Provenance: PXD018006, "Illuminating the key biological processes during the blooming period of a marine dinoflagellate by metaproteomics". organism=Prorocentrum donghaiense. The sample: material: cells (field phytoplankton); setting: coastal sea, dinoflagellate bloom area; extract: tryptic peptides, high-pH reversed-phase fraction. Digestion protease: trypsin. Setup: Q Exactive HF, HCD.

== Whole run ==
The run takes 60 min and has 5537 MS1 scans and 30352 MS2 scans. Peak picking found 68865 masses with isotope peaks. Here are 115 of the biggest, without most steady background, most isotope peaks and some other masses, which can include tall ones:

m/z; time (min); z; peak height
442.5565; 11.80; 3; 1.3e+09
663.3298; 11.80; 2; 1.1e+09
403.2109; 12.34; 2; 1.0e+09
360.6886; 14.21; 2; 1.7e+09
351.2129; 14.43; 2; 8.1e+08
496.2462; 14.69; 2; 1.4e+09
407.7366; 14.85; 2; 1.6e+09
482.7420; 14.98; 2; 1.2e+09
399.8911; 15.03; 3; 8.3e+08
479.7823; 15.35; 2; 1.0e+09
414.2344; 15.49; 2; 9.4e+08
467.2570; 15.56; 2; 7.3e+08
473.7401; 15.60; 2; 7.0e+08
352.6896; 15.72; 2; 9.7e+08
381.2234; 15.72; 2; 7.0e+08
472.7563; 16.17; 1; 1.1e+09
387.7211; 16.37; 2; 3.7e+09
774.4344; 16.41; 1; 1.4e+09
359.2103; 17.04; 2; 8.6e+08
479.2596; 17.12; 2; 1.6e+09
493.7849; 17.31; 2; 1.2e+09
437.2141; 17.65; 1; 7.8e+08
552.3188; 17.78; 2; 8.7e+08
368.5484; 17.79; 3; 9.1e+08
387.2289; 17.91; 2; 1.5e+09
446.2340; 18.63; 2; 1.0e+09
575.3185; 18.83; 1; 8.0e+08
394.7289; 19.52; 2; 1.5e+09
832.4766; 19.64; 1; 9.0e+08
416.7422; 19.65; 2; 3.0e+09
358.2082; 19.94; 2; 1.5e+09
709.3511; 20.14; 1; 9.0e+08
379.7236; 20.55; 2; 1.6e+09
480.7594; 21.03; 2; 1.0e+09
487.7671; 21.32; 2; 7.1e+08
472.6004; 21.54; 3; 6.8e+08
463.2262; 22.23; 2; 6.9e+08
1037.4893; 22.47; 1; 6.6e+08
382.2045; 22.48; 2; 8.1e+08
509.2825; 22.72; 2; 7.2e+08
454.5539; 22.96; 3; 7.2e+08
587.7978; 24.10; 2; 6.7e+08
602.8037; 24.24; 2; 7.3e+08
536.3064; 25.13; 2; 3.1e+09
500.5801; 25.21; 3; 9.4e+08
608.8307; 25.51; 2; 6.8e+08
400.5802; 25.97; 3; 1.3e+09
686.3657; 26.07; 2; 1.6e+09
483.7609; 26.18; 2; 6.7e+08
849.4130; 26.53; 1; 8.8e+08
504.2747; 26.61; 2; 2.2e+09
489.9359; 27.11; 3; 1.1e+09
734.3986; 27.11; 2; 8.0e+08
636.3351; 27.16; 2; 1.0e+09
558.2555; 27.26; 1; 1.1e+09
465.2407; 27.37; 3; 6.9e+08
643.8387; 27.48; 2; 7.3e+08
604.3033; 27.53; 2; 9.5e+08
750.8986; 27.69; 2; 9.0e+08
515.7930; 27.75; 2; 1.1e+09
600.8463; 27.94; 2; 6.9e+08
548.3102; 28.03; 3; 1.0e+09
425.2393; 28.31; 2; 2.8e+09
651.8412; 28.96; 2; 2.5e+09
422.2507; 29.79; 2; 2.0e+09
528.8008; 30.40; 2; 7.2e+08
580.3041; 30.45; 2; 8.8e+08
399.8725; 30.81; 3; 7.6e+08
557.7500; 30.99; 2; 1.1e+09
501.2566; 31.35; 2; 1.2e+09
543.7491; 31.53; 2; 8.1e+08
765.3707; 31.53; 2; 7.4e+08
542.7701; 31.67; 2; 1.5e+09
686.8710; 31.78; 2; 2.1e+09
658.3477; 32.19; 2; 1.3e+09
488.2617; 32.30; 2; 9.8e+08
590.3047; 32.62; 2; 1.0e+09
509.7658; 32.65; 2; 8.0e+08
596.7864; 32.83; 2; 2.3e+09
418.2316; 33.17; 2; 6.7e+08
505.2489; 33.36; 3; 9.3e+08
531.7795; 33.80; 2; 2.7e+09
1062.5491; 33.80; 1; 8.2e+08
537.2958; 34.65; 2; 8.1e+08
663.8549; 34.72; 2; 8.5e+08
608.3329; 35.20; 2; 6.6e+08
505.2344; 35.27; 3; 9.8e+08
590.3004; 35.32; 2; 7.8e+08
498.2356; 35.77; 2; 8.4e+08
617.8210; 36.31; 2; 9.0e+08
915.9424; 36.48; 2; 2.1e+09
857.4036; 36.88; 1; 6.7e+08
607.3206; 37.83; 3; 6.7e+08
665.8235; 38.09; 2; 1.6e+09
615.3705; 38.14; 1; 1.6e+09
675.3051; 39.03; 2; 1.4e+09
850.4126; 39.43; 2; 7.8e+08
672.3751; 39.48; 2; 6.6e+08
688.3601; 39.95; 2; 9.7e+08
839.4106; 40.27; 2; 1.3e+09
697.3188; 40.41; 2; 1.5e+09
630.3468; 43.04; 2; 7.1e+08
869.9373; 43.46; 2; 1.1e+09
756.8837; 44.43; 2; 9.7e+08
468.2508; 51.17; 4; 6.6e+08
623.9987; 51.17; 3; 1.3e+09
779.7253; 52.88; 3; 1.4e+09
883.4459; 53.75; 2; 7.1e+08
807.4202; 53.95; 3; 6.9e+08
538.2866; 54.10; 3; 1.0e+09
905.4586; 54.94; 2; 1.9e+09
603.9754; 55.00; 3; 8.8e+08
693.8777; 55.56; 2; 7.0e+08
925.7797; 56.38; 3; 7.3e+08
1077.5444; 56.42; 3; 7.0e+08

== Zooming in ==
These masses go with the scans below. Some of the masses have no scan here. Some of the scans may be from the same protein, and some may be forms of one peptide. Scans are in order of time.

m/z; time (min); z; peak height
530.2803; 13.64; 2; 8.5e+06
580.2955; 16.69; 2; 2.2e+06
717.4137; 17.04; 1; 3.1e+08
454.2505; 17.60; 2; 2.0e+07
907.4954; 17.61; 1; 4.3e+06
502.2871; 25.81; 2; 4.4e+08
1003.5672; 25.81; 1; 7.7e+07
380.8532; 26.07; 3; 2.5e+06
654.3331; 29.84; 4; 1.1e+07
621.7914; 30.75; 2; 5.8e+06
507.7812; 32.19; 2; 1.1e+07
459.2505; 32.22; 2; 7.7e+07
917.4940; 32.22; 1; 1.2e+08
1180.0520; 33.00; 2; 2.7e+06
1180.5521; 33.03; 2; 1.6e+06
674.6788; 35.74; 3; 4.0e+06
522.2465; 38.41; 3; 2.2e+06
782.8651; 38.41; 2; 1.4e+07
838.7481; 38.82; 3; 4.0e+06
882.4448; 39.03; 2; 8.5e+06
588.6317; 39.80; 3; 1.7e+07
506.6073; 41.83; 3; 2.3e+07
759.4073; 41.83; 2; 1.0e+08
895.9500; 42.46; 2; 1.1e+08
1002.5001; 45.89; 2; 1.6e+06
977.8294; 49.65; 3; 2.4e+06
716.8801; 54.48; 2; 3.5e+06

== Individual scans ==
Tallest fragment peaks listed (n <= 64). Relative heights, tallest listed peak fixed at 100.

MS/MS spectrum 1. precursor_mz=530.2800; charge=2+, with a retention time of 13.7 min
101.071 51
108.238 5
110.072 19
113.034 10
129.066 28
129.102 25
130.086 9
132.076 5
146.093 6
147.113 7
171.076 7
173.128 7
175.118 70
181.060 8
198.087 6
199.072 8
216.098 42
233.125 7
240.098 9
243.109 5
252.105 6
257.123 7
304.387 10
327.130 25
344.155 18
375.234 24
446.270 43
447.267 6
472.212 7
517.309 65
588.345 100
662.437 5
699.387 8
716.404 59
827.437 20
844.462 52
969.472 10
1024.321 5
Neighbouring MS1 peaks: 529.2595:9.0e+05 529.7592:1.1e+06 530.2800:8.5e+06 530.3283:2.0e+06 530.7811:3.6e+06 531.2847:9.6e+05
Assignment: TNQQAAASIR
Estimated probability: 99%
Alternatives: none
Source protein: Band 7 domain-containing protein (PCOR1329_LOCUS82174, A0ABN9Y895, Prorocentrum cordatum)
Fragment assignments:
101.071  immonium Q
175.118  y1
198.087  b2-H2O
199.072  b2-NH3
216.098  b2
243.109  int NQ
257.123  int QQ
327.130  b3-NH3
344.155  b3
375.234  y3
446.270  y4
472.212  b4
517.309  y5
588.345  y6
716.404  y7
827.437  y8-NH3
844.462  y8

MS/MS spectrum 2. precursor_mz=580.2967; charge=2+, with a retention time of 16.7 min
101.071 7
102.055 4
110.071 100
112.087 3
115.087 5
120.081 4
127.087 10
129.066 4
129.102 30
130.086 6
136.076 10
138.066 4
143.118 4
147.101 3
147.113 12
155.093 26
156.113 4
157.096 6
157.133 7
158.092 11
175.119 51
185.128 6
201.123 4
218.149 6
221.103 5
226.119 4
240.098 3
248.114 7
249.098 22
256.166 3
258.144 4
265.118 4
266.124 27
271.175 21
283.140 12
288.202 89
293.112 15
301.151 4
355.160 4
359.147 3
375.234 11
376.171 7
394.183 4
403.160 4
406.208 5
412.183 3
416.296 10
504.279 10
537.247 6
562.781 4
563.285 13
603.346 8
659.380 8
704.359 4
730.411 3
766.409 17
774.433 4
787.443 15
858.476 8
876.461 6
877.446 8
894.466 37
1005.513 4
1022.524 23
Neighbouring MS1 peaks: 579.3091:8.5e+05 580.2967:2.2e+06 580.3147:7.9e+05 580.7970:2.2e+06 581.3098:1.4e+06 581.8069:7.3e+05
Assignment: HQQYVESIR
Estimated probability: 99%
Alternatives: none
Source protein: Uncharacterized protein (PCOR1329_LOCUS77984, A0ABN9XLP2, Prorocentrum cordatum)
Fragment assignments:
101.071  immonium Q
102.055  immonium E
110.071  immonium H
112.087  immonium R-NH3
136.076  immonium Y
158.092  y1-NH3
175.119  y1
201.123  int SI
248.114  b2-H2O
249.098  b2-NH3
266.124  b2
271.175  y2-NH3
288.202  y2
375.234  y3
376.171  b3-H2O
394.183  b3
504.279  y4
603.346  y5
766.409  y6
876.461  y7-H2O
877.446  y7-NH3
894.466  y7
1022.524  y8

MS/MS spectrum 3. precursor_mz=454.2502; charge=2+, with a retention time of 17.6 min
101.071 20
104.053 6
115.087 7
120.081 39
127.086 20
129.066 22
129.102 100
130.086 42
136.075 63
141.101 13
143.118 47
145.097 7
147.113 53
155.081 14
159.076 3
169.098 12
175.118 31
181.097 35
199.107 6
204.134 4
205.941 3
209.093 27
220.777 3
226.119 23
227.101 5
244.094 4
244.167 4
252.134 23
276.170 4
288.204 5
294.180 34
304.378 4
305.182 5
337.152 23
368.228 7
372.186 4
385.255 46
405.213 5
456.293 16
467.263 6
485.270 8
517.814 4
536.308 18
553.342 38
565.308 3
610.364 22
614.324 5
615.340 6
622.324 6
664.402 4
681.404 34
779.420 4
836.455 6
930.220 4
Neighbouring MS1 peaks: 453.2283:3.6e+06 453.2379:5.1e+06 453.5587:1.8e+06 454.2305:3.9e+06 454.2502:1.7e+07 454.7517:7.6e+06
Assignment: AGDKLEFK
Estimated probability: 99%
Alternatives: none
Source protein: C2 domain-containing protein (PCOR1329_LOCUS42509, A0ABN9TUR1, Prorocentrum cordatum)
Fragment assignments:
101.071  a2
120.081  immonium F
129.066  b2
129.102  y1-H2O
130.086  y1-NH3
147.113  y1
244.094  b3
276.170  y2-H2O
294.180  y2
372.186  b4
405.213  y3-H2O
467.263  b5-H2O
485.270  b5
536.308  y4
614.324  b6
664.402  y5
779.420  y6
836.455  y7

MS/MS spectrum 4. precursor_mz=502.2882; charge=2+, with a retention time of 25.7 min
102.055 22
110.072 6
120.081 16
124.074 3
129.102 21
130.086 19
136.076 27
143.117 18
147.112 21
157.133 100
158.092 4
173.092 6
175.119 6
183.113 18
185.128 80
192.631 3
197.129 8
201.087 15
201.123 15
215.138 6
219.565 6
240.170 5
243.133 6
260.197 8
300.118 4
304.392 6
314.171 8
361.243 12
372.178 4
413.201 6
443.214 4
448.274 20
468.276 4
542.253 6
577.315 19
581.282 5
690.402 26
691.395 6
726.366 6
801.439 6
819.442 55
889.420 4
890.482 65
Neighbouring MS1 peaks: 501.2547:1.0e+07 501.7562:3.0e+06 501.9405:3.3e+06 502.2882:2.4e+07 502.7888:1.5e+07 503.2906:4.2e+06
Assignment: IAELESTIK
Estimated probability: 99%
Alternatives: none
Source protein: a variant or close relative of Uncharacterized protein (PCOR1329_LOCUS36210, A0ABN9T7N3, Prorocentrum cordatum)
Fragment assignments:
102.055  immonium E
129.102  y1-H2O
130.086  y1-NH3
147.112  y1
157.133  a2
173.092  int AE-CO
185.128  b2
197.129  int TI-H2O
201.087  int AE
215.138  int TI
243.133  int EL
260.197  y2
314.171  b3
361.243  y3
372.178  int ELE
443.214  int AELE
448.274  y4
577.315  y5
690.402  y6
726.366  b7-H2O
801.439  y7-H2O
819.442  y7
890.482  y8

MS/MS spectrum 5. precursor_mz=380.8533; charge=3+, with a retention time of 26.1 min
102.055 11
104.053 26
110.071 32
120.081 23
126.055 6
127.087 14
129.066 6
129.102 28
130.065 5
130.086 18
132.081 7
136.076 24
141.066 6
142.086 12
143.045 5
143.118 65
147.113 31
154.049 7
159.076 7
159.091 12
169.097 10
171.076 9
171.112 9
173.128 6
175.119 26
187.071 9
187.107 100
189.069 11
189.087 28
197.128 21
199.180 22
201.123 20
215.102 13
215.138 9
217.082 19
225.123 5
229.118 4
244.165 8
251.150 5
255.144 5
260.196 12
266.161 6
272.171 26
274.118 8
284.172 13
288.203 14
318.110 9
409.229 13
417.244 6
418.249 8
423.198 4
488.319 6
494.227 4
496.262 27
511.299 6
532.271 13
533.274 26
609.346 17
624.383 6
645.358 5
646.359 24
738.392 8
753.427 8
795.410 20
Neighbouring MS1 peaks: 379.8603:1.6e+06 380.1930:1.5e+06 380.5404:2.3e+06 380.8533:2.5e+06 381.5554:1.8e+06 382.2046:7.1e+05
Assignment: DVMGELSHPR
Estimated probability: 99%
Alternatives: none
Source protein: EF-hand domain-containing protein (PCOR1329_LOCUS39648, A0ABN9TJC1, Prorocentrum cordatum)
Fragment assignments:
102.055  immonium E
104.053  immonium M
110.071  immonium H
175.119  y1
187.107  a2
215.102  b2
255.144  y2-NH3
272.171  y2
318.110  int MGE
409.229  y3
496.262  y4
609.346  y5
738.392  y6
795.410  y7

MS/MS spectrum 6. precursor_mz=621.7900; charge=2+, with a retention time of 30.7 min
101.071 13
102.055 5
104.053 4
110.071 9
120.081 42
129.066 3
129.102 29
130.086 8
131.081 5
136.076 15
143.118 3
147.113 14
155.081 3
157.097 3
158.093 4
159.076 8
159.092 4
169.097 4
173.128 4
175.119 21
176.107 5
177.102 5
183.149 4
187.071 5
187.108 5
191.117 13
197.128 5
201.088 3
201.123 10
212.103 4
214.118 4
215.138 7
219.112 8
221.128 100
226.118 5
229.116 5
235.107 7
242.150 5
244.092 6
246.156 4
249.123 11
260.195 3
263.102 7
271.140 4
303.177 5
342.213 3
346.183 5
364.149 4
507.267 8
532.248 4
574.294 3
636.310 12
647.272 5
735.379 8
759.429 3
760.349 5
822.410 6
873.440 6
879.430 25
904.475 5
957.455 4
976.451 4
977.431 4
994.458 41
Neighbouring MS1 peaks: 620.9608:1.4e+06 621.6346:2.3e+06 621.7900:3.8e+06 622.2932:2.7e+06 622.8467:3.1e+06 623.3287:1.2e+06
Assignment: TFDGSVENFAR
Estimated probability: 99%
Alternatives: none
Source protein: Uncharacterized protein (PCOR1329_LOCUS41175, A0ABN9TQ29, Prorocentrum cordatum)
Fragment assignments:
102.055  immonium E
120.081  immonium F
158.093  y1-NH3
169.097  int SV-H2O
175.119  y1
187.108  int SV
191.117  int FA-CO
201.123  int VE-CO
219.112  int FA
221.128  a2
229.116  int VE
235.107  int FD-CO
244.092  int EN
246.156  y2
249.123  b2
263.102  int FD
364.149  b3
507.267  y4
636.310  y5
735.379  y6
822.410  y7
879.430  y8
976.451  y9-H2O
977.431  y9-NH3
994.458  y9

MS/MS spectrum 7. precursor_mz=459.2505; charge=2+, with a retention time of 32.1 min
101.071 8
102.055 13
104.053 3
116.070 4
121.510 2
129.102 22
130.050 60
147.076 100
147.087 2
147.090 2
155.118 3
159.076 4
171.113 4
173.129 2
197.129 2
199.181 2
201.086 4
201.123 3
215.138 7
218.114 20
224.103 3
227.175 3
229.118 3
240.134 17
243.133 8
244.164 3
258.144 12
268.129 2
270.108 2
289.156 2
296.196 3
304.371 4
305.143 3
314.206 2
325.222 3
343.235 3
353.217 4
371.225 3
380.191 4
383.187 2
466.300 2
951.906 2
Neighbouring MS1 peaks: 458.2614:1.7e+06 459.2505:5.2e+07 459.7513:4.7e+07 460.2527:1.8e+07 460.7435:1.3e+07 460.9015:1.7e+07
Assignment: LGSILESAQ
Estimated probability: 90%
Alternatives: none
Source protein: SCP2 domain-containing protein (PCOR1329_LOCUS80537, A0ABN9Y0G0, Prorocentrum cordatum)
Fragment assignments:
101.071  immonium Q
102.055  immonium E
130.050  y1-NH3
147.076  y1
159.076  int SA
171.113  b2
173.129  int SI-CO
199.181  int IL-CO
201.086  y2-NH3
201.123  int SI
215.138  int LE-CO
218.114  y2
227.175  int IL
240.134  b3-H2O
243.133  int LE
258.144  b3
296.196  int SIL-H2O
305.143  y3
314.206  int SIL
343.235  a4
353.217  b4-H2O
371.225  b4
466.300  b5-H2O

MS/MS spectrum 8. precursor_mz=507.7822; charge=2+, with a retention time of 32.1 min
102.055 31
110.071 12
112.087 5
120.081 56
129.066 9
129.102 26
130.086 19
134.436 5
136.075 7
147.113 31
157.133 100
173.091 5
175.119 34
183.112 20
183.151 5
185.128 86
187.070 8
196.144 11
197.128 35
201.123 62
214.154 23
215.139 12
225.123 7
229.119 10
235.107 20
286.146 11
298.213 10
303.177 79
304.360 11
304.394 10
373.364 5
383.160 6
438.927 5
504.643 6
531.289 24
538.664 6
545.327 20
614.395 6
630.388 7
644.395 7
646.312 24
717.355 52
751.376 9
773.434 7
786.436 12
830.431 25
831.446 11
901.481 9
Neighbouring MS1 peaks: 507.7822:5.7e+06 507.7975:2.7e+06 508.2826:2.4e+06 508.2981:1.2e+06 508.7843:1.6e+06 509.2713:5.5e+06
Assignment: LALADLDQR
Estimated probability: 98%
Alternatives: none
Source protein: Uncharacterized protein (PCOR1329_LOCUS18256, A0ABN9R7A6, Prorocentrum cordatum)
Fragment assignments:
112.087  immonium R-NH3
157.133  a2
175.119  y1
185.128  b2
187.070  int AD
201.123  int DL-CO
229.119  int DL
286.146  y2-NH3
298.213  b3
303.177  y2
531.289  y4
646.312  y5
717.355  y6
830.431  y7
901.481  y8

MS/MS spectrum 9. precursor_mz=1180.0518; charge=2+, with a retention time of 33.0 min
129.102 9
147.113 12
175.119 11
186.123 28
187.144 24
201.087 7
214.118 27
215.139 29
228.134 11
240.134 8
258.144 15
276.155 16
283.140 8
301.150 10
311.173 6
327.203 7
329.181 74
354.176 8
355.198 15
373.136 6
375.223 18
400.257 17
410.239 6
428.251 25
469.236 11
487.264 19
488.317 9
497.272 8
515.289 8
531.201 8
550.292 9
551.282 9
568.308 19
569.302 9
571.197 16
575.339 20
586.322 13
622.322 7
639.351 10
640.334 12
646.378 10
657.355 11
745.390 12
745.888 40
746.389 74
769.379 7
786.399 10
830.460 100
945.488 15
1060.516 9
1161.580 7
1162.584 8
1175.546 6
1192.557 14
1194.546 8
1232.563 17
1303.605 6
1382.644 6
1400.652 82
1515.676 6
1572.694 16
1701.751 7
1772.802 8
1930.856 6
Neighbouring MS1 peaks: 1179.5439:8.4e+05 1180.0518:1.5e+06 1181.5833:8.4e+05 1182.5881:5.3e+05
Assignment: TLNVSAAEGDPAGDDDPSASLVEK with an M+1 precursor
Estimated probability: 99%
Alternatives: none
Source protein: Uncharacterized protein (PCOR1329_LOCUS33387, A0ABN9SXB7, Prorocentrum cordatum)
Fragment assignments:
129.102  y1-H2O
147.113  y1
186.123  int NV-CO
187.144  a2
201.087  int AE
214.118  int NV
215.139  b2
228.134  int LN
258.144  y2-H2O
276.155  y2
283.140  int NVS-H2O
301.150  int NVS
311.173  b3-H2O
327.203  int LNV
329.181  b3
373.136  int AEGD
375.223  y3
400.257  a4
410.239  b4-H2O
428.251  b4
497.272  b5-H2O
515.289  b5
568.308  b6-H2O
571.197  int PAGDDD
575.339  y5
586.322  b6
639.351  b7-H2O
640.334  b7-NH3
646.378  y6
657.355  b7
769.379  b8-NH3
786.399  b8
830.460  y8
945.488  y9
1060.516  y10
1175.546  y11
1232.563  y12
1303.605  y13
1382.644  y14-H2O
1400.652  y14
1515.676  y15
1572.694  y16
1701.751  y17
1772.802  y18
1930.856  y20

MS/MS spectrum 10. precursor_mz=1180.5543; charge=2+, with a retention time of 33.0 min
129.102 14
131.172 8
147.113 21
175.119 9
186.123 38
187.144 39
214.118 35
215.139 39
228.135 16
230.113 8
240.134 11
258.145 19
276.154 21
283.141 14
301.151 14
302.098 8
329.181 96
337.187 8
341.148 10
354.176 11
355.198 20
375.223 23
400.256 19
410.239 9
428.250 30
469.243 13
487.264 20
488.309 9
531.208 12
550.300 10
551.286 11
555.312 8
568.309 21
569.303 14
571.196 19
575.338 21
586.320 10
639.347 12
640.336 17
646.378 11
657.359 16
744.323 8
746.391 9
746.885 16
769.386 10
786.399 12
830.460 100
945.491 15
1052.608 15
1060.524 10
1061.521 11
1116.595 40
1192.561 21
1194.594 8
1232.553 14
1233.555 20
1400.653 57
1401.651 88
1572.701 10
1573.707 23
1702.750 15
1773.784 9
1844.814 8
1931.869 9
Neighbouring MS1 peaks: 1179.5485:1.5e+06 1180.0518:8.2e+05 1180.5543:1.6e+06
Assignment: TLNVSAAEGDPAGDDDPSASLVEK with an M+2 precursor
Estimated probability: 99%
Alternatives: none
Source protein: Uncharacterized protein (PCOR1329_LOCUS33387, A0ABN9SXB7, Prorocentrum cordatum)
Fragment assignments:
129.102  y1-H2O
147.113  y1
186.123  int NV-CO
187.144  a2
214.118  int NV
215.139  b2
228.135  int LN
230.113  int SAA
258.145  y2-H2O
276.154  y2
283.141  int NVS-H2O
301.151  int NVS
302.098  int EGD
329.181  b3
341.148  int GDPA
375.223  y3
400.256  a4
410.239  b4-H2O
428.250  b4
488.309  y4
555.312  int PSASLV
568.309  b6-H2O
571.196  int PAGDDD
575.338  y5
586.320  b6
639.347  b7-H2O
640.336  b7-NH3
646.378  y6
657.359  b7
786.399  b8
830.460  y8
945.491  y9
1060.524  y10
1061.521  y10 isotope
1232.553  y12
1233.555  y12 isotope
1400.653  y14
1401.651  y14 isotope
1572.701  y16
1573.707  y16 isotope

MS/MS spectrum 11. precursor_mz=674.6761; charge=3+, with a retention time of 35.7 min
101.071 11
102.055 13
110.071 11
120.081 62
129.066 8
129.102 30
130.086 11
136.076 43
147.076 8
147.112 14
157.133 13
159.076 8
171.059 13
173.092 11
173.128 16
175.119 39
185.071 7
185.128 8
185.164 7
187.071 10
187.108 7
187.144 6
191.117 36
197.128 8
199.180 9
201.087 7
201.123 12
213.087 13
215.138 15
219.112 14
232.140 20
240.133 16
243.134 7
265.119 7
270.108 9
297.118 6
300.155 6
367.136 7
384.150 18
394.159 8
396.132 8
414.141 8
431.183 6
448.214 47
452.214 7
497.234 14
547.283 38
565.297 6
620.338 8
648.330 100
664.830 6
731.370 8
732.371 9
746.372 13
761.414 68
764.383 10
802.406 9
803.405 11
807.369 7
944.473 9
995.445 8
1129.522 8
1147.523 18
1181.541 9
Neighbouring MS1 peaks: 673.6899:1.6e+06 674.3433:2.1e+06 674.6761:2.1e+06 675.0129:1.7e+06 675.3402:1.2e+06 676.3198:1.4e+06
Assignment: EKTYELPDGNIITVGSER with an M+1 precursor
Estimated probability: 90%
Alternatives: none
Source protein: Actin (PCOR1329_LOCUS68338, A0ABN9WKX6, Prorocentrum cordatum)
Fragment assignments:
102.055  a1
136.076  immonium Y
173.128  int TV-CO
175.119  y1
187.144  int IT-CO
197.128  int IT-H2O
201.123  int TV
213.087  int PD
215.138  int IT
240.133  b2-H2O
243.134  int EL
265.119  int TY
270.108  int PDG
384.150  int PDGN
394.159  int TYE
431.183  y4-NH3
448.214  y4
497.234  int PDGNI
547.283  y5
648.330  y6
746.372  b6-H2O
761.414  y7
764.383  b6
1129.522  b10-H2O
1147.523  b10

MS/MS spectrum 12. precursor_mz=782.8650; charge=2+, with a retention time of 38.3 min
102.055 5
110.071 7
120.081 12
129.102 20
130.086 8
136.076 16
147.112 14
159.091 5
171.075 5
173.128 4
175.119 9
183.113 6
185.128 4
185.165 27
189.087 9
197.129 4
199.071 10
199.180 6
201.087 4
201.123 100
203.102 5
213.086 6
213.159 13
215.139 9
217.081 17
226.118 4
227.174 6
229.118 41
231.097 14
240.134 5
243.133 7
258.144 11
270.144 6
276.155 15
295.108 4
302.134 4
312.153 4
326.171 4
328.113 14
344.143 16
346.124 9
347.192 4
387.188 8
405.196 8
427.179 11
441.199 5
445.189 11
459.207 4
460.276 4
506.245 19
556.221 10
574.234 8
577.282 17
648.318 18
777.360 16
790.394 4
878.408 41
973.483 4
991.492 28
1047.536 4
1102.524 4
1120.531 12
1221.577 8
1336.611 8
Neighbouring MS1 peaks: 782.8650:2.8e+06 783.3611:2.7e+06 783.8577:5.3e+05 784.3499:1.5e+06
Assignment: DLDTELTEAATEEK
Estimated probability: 99%
Alternatives: none
Source protein: Uncharacterized protein (PCOR1329_LOCUS11722, A0ABN9QNJ4, Prorocentrum cordatum)
Fragment assignments:
102.055  immonium E
129.102  y1-H2O
130.086  y1-NH3
147.112  y1
189.087  int DT-CO
197.129  int LT-H2O
199.071  int DT-H2O
201.087  int EA
201.123  a2
203.102  int TE-CO
213.086  int TE-H2O
215.139  int LT
217.081  int DT
229.118  b2
231.097  int TE
243.133  int EL
258.144  y2-H2O
276.155  y2
302.134  int TEA
328.113  int DTE-H2O
344.143  b3
346.124  int DTE
387.188  y3-H2O
405.196  y3
427.179  b4-H2O
445.189  b4
459.207  int LDTE
506.245  y4
556.221  b5-H2O
574.234  b5
577.282  y5
648.318  y6
777.360  y7
878.408  y8
973.483  y9-H2O
991.492  y9
1102.524  y10-H2O
1120.531  y10
1221.577  y11
1336.611  y12

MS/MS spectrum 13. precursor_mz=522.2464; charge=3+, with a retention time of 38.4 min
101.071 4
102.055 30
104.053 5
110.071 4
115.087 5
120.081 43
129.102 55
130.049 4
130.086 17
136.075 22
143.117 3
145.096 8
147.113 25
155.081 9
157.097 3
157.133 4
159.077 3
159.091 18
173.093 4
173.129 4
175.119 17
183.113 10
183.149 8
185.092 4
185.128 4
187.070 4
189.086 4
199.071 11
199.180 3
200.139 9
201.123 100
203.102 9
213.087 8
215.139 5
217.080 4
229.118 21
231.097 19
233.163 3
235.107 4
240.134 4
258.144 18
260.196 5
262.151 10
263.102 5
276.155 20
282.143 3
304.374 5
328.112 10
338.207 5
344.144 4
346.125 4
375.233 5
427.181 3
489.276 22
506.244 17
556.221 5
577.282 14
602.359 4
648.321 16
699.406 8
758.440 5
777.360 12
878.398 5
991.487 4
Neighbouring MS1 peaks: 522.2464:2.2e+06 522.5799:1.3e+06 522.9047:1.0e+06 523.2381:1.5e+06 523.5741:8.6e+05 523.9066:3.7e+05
The same neutral mass as scan 12, at another charge and at about the same time. Recurring here: that scan's b3, y1, y2, y4, y5, y6, y7 and y9.
Assignment: DLDTELTEAATEEK
Estimated probability: 99%
Alternatives: none
Source protein: Uncharacterized protein (PCOR1329_LOCUS11722, A0ABN9QNJ4, Prorocentrum cordatum)
Fragment assignments:
102.055  immonium E
129.102  y1-H2O
130.086  y1-NH3
147.113  y1
201.123  a2
203.102  y3++
229.118  b2
258.144  y2-H2O
276.155  y2
328.112  int DTE-H2O
344.144  b3
346.125  int DTE
427.181  b4-H2O
506.244  y4
556.221  b5-H2O
577.282  y5
648.321  y6
777.360  y7
991.487  y9

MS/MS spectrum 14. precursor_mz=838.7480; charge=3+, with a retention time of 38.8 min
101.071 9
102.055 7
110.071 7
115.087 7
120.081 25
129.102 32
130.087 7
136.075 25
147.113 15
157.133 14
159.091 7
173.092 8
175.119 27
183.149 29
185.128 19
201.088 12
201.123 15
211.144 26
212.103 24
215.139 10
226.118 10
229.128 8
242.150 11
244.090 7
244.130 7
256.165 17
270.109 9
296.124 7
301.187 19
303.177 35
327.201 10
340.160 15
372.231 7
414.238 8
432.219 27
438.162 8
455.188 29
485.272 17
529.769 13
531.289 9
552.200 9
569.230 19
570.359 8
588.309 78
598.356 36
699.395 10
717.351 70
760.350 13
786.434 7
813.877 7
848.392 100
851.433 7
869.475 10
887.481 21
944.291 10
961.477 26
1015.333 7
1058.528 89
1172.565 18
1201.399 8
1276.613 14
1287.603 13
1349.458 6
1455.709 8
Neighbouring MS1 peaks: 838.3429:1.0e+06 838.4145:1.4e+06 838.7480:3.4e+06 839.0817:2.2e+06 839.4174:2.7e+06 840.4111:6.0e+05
Assignment: no confident match

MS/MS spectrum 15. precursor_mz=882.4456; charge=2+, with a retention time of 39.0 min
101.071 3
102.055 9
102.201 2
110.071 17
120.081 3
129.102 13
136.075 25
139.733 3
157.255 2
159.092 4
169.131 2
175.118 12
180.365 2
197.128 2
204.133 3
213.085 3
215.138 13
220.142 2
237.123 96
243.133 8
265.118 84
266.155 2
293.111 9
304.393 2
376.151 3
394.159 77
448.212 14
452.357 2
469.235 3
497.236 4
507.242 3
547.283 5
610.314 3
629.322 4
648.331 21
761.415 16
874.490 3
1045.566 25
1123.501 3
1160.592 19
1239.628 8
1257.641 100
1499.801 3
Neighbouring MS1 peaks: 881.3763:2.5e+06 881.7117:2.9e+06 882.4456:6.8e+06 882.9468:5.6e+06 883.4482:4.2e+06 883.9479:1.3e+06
Assignment: TYELPDGNIITVGSER
Estimated probability: 99%
Alternatives: none
Source protein: Actin (PCOR1329_LOCUS68338, A0ABN9WKX6, Prorocentrum cordatum)
Fragment assignments:
102.055  immonium E
136.075  immonium Y
175.118  y1
197.128  int IT-H2O
213.085  int PD
215.138  int IT
237.123  a2
243.133  int EL
265.118  b2
293.111  int YE
376.151  b3-H2O
394.159  b3
448.212  y4
497.236  int PDGNI
507.242  b4
547.283  y5
610.314  int PDGNII
629.322  y12++
648.331  y6
761.415  y7
874.490  y8
1045.566  y10
1160.592  y11
1239.628  y12-H2O
1257.641  y12

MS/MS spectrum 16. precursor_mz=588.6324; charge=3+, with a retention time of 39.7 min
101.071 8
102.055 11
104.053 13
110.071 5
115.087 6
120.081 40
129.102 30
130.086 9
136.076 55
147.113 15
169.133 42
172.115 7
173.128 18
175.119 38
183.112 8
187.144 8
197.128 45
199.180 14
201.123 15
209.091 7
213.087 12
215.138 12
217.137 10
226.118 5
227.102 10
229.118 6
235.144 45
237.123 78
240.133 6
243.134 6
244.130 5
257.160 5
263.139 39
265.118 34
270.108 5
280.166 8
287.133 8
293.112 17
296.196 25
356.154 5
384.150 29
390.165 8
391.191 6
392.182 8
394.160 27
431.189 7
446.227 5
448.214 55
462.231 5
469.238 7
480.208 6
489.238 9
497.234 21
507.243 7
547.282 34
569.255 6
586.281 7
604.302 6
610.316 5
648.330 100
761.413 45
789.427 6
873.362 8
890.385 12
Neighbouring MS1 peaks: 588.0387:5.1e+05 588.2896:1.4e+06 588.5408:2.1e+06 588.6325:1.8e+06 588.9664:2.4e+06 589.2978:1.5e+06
The same neutral mass as scan 15, at another charge. Recurring here: scan 15's b2, b3, b4, y1, y4, y5, y6 and y7.
Assignment: TYELPDGNIITVGSER
Estimated probability: 99%
Alternatives: none
Source protein: Actin (PCOR1329_LOCUS68338, A0ABN9WKX6, Prorocentrum cordatum)
Fragment assignments:
102.055  immonium E
136.076  immonium Y
173.128  int TV-CO
175.119  y1
183.112  int TV-H2O
187.144  int IT-CO
197.128  int IT-H2O
201.123  int TV
213.087  int PD
215.138  int IT
226.118  int VGS-H2O
237.123  a2
243.134  int EL
244.130  int VGS
265.118  b2
270.108  int PDG
287.133  y2-NH3
293.112  int YE
384.150  int PDGN
391.191  y3
394.160  b3
431.189  y4-NH3
448.214  y4
489.238  b4-H2O
497.234  int PDGNI
507.243  b4
547.282  y5
586.281  b5-H2O
604.302  b5
610.316  int PDGNII
648.330  y6
761.413  y7
873.362  b8-NH3
890.385  b8

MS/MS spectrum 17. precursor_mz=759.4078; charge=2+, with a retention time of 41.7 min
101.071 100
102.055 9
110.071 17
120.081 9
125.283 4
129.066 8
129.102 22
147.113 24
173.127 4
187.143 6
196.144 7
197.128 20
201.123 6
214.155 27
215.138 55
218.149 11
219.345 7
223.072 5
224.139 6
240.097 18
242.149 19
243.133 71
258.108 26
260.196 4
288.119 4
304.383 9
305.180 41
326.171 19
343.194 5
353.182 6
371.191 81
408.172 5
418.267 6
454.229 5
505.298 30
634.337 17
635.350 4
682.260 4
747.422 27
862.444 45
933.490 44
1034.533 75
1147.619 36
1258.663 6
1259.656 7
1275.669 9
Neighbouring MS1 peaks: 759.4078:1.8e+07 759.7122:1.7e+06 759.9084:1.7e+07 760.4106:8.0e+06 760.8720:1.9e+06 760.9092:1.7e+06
Assignment: IEQLTADIESLSAK
Estimated probability: 99%
Alternatives: none
Source protein: Uncharacterized protein (PCOR1329_LOCUS36210, A0ABN9T7N3, Prorocentrum cordatum)
Fragment assignments:
101.071  immonium Q
102.055  immonium E
129.102  y1-H2O
147.113  y1
201.123  y2-NH3
214.155  int QL-CO
215.138  a2
218.149  y2
240.097  int EQ-H2O
242.149  int QL
243.133  b2
258.108  int EQ
288.119  int TAD
305.180  y3
343.194  a3
353.182  b3-H2O
371.191  b3
418.267  y4
505.298  y5
634.337  y6
747.422  y7
862.444  y8
933.490  y9
1034.533  y10
1147.619  y11
1258.663  y12-NH3
1259.656  y12-NH3 isotope
1275.669  y12

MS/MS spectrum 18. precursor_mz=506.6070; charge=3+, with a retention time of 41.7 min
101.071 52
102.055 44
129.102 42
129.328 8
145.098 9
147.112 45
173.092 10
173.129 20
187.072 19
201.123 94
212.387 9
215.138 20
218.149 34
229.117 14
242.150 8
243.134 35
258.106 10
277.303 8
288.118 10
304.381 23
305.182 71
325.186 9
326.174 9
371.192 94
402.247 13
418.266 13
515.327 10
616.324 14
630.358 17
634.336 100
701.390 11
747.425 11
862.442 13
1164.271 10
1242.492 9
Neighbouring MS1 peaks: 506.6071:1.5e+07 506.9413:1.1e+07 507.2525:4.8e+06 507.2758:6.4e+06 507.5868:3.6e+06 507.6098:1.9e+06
The same neutral mass as scan 17, in a different charge state and at about the same time. The peaks in common include scan 17's b3, y1, y2, y3, y4, y6, y7 and y8.
Assignment: IEQLTADIESLSAK
Estimated probability: 99%
Alternatives: none
Source protein: Uncharacterized protein (PCOR1329_LOCUS36210, A0ABN9T7N3, Prorocentrum cordatum)
Fragment assignments:
101.071  immonium Q
102.055  immonium E
129.102  y1-H2O
145.098  int TA-CO
147.112  y1
173.092  int TA
187.072  int AD
201.123  y2-NH3
215.138  a2
218.149  y2
229.117  int DI
242.150  int QL
243.134  b2
258.106  int EQ
288.118  int TAD
305.182  y3
371.192  b3
418.266  y4
616.324  y6-H2O
634.336  y6
747.425  y7
862.442  y8

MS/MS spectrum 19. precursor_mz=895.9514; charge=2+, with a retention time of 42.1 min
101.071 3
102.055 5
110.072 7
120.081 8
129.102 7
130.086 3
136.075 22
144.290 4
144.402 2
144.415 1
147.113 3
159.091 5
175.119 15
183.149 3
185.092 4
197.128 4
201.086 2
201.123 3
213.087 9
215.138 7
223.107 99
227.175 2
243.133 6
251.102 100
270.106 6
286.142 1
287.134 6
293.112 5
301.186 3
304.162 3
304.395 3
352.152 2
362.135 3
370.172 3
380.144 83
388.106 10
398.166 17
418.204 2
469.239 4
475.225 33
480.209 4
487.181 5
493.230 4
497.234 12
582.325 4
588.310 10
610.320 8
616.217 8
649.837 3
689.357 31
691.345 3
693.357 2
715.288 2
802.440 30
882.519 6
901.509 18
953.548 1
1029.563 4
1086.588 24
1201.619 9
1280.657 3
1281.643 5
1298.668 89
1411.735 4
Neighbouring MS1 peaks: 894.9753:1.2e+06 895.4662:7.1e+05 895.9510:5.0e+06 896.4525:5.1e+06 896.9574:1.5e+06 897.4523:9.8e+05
Assignment: unknown

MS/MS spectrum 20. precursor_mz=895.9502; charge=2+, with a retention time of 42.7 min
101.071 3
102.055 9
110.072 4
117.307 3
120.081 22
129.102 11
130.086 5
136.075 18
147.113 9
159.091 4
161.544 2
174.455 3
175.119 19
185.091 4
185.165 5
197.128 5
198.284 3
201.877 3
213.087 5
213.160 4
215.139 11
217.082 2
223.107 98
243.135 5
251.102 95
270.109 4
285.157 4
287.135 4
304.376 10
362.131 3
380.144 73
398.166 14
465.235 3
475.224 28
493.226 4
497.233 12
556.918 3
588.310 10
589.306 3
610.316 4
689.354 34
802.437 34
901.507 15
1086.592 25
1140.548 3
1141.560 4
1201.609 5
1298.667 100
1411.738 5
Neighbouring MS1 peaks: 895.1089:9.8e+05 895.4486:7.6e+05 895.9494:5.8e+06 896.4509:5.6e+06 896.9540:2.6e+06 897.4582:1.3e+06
Assignment: unassigned

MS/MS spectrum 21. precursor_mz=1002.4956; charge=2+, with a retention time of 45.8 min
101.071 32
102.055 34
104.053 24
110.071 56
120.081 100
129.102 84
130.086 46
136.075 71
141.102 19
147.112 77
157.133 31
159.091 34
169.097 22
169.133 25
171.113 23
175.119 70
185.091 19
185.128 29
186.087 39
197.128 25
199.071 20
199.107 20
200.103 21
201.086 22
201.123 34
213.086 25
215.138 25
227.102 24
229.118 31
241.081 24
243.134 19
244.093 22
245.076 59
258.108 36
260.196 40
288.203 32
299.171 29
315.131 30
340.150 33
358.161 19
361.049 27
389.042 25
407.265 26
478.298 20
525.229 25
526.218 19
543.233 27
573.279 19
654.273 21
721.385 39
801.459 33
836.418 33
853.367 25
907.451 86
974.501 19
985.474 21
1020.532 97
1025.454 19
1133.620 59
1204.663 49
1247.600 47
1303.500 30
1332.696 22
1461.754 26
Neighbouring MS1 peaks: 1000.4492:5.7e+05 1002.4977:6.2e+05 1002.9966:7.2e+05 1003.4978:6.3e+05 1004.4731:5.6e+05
Assignment: EDLGQEQAILAN(+0.98)NEAFLK
Estimated probability: 98%
Alternatives: none
Source protein: Uncharacterized protein (PCOR1329_LOCUS36210, A0ABN9T7N3, Prorocentrum cordatum)
Fragment assignments:
101.071  immonium Q
102.055  a1
120.081  immonium F
129.102  y1-H2O
130.086  y1-NH3
147.112  y1
157.133  int AI-CO
171.113  int LG
185.128  int AI
186.087  int GQ
200.103  int QA
201.086  int EA
201.123  int DL-CO
229.118  int DL
244.093  int NE
245.076  b2
258.108  int QE
260.196  y2
299.171  int LGQ
315.131  int GQE
340.150  b3-H2O
358.161  b3
407.265  y3
478.298  y4
525.229  b5-H2O
526.218  b5-NH3
654.273  b6-H2O
721.385  y6
836.418  y7
853.367  b8-H2O
907.451  y8
1020.532  y9
1133.620  y10
1204.663  y11
1461.754  y13

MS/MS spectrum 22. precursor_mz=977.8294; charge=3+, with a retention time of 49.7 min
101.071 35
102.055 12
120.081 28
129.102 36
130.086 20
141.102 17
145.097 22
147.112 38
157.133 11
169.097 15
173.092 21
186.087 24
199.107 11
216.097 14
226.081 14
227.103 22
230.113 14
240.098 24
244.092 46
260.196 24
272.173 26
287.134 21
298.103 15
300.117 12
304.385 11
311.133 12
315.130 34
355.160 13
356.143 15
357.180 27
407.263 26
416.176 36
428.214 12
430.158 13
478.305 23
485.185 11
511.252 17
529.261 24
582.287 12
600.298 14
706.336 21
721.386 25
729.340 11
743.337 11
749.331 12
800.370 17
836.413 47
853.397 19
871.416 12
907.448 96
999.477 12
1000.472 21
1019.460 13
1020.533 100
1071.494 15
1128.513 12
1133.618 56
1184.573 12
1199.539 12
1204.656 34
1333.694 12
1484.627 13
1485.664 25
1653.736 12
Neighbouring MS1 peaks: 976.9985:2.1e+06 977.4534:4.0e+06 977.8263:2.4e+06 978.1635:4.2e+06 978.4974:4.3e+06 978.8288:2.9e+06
Against scan 21, the neutral mass is about 927.49 Da heavier. Shared peaks include scan 21's y3, y4, y6, y7, y8, y9, y10 and y11.
Assignment: TANELAEAKEDLGQEQAILAN(+0.98)NEAFLK
Estimated probability: 95%
Alternatives: none
Source protein: Uncharacterized protein (PCOR1329_LOCUS36210, A0ABN9T7N3, Prorocentrum cordatum)
Fragment assignments:
101.071  immonium Q
102.055  immonium E
120.081  immonium F
129.102  y1-H2O
130.086  y1-NH3
145.097  a2
147.112  y1
173.092  b2
186.087  int AN
216.097  int NE-CO
226.081  int NE-H2O
244.092  int NE
260.196  y2
287.134  b3
315.130  int ANE
407.263  y3
416.176  b4
428.214  int ANEL
430.158  int AN(+0.98)NE
478.305  y4
511.252  b5-H2O
529.261  b5
582.287  b6-H2O
600.298  b6
721.386  y6
729.340  b7
800.370  b8
836.413  y7
907.448  y8
1020.533  y9
1133.618  y10
1204.656  y11

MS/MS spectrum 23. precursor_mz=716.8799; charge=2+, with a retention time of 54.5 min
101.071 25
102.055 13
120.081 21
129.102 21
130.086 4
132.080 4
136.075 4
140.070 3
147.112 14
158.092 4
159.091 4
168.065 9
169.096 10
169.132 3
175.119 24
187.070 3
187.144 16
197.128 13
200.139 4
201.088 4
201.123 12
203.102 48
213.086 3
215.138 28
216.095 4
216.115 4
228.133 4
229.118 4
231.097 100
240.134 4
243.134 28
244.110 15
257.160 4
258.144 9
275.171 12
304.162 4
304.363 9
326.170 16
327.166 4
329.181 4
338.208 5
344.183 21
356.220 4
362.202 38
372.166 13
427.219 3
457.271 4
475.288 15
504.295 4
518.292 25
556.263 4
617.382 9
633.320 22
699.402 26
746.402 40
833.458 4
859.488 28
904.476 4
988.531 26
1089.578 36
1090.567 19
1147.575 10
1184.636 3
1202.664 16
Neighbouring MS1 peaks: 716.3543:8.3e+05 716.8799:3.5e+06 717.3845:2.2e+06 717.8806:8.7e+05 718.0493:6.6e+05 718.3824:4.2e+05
Assignment: TELTEIIDTLER
Estimated probability: 99%
Alternatives: none
Source protein: Uncharacterized protein (PCOR1329_LOCUS50303, A0ABN9UR51, Prorocentrum cordatum)
Fragment assignments:
102.055  immonium E
158.092  y1-NH3
175.119  y1
187.144  int LT-CO
197.128  int LT-H2O
201.123  int ID-CO
203.102  a2
213.086  b2-H2O
215.138  int LT
229.118  int ID
231.097  b2
243.134  int EL
304.162  y2
326.170  b3-H2O
338.208  int EII-H2O
344.183  b3
356.220  int EII
427.219  b4-H2O
518.292  y4
556.263  b5-H2O
633.320  y5
746.402  y6
859.488  y7
988.531  y8
1089.578  y9
1202.664  y10

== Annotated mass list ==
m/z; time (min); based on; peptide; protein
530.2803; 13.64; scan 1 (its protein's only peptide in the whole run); TNQQAAASIR; Band 7 domain-containing protein (A0ABN9Y895) (rests on one peptide)
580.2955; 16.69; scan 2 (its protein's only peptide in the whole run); HQQYVESIR; Uncharacterized protein (A0ABN9XLP2) (rests on one peptide)
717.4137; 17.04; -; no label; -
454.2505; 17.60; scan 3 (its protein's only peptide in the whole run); AGDKLEFK; C2 domain-containing protein (A0ABN9TUR1) (rests on one peptide)
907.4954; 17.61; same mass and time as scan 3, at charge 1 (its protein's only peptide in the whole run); AGDKLEFK; C2 domain-containing protein (A0ABN9TUR1) (rests on one peptide)
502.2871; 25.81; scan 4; IAELESTIK; a variant or close relative of Uncharacterized protein (A0ABN9T7N3)
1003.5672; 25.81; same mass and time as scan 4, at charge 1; IAELESTIK; a variant or close relative of Uncharacterized protein (A0ABN9T7N3)
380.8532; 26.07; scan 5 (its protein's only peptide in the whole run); DVMGELSHPR; EF-hand domain-containing protein (A0ABN9TJC1) (rests on one peptide)
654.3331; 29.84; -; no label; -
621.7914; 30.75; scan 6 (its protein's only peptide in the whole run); TFDGSVENFAR; Uncharacterized protein (A0ABN9TQ29) (rests on one peptide)
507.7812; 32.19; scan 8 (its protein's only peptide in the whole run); LALADLDQR; Uncharacterized protein (A0ABN9R7A6) (rests on one peptide)
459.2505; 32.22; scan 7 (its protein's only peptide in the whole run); LGSILESAQ; SCP2 domain-containing protein (A0ABN9Y0G0) (rests on one peptide)
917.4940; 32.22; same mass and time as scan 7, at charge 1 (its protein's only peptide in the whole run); LGSILESAQ; SCP2 domain-containing protein (A0ABN9Y0G0) (rests on one peptide)
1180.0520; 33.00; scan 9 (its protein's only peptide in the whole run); TLNVSAAEGDPAGDDDPSASLVEK with an M+1 precursor; Uncharacterized protein (A0ABN9SXB7) (rests on one peptide)
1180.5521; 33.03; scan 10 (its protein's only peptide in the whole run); TLNVSAAEGDPAGDDDPSASLVEK with an M+2 precursor; Uncharacterized protein (A0ABN9SXB7) (rests on one peptide)
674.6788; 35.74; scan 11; EKTYELPDGNIITVGSER with an M+1 precursor; Actin (A0ABN9WKX6)
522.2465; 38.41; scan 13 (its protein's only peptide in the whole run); DLDTELTEAATEEK; Uncharacterized protein (A0ABN9QNJ4) (rests on one peptide)
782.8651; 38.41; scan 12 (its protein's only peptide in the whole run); DLDTELTEAATEEK; Uncharacterized protein (A0ABN9QNJ4) (rests on one peptide)
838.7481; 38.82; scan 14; no label; -
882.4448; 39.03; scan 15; TYELPDGNIITVGSER; Actin (A0ABN9WKX6)
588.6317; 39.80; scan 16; TYELPDGNIITVGSER; Actin (A0ABN9WKX6)
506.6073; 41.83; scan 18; IEQLTADIESLSAK; Uncharacterized protein (A0ABN9T7N3)
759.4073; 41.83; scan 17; IEQLTADIESLSAK; Uncharacterized protein (A0ABN9T7N3)
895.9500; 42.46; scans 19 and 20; no label; -
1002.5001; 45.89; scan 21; EDLGQEQAILAN(+0.98)NEAFLK; Uncharacterized protein (A0ABN9T7N3)
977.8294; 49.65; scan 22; TANELAEAKEDLGQEQAILAN(+0.98)NEAFLK; Uncharacterized protein (A0ABN9T7N3)
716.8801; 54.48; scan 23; TELTEIIDTLER; Uncharacterized protein (A0ABN9UR51)

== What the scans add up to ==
- Scans 4, 17, 18, 21 and 22: 4 peptides of Uncharacterized protein (PCOR1329_LOCUS36210, A0ABN9T7N3, Prorocentrum cordatum) or of its close relatives.
- Scans 11, 15 and 16: 2 peptides of Actin (PCOR1329_LOCUS68338, A0ABN9WKX6, Prorocentrum cordatum). These scans cover residues 269-286 of its 407 residues.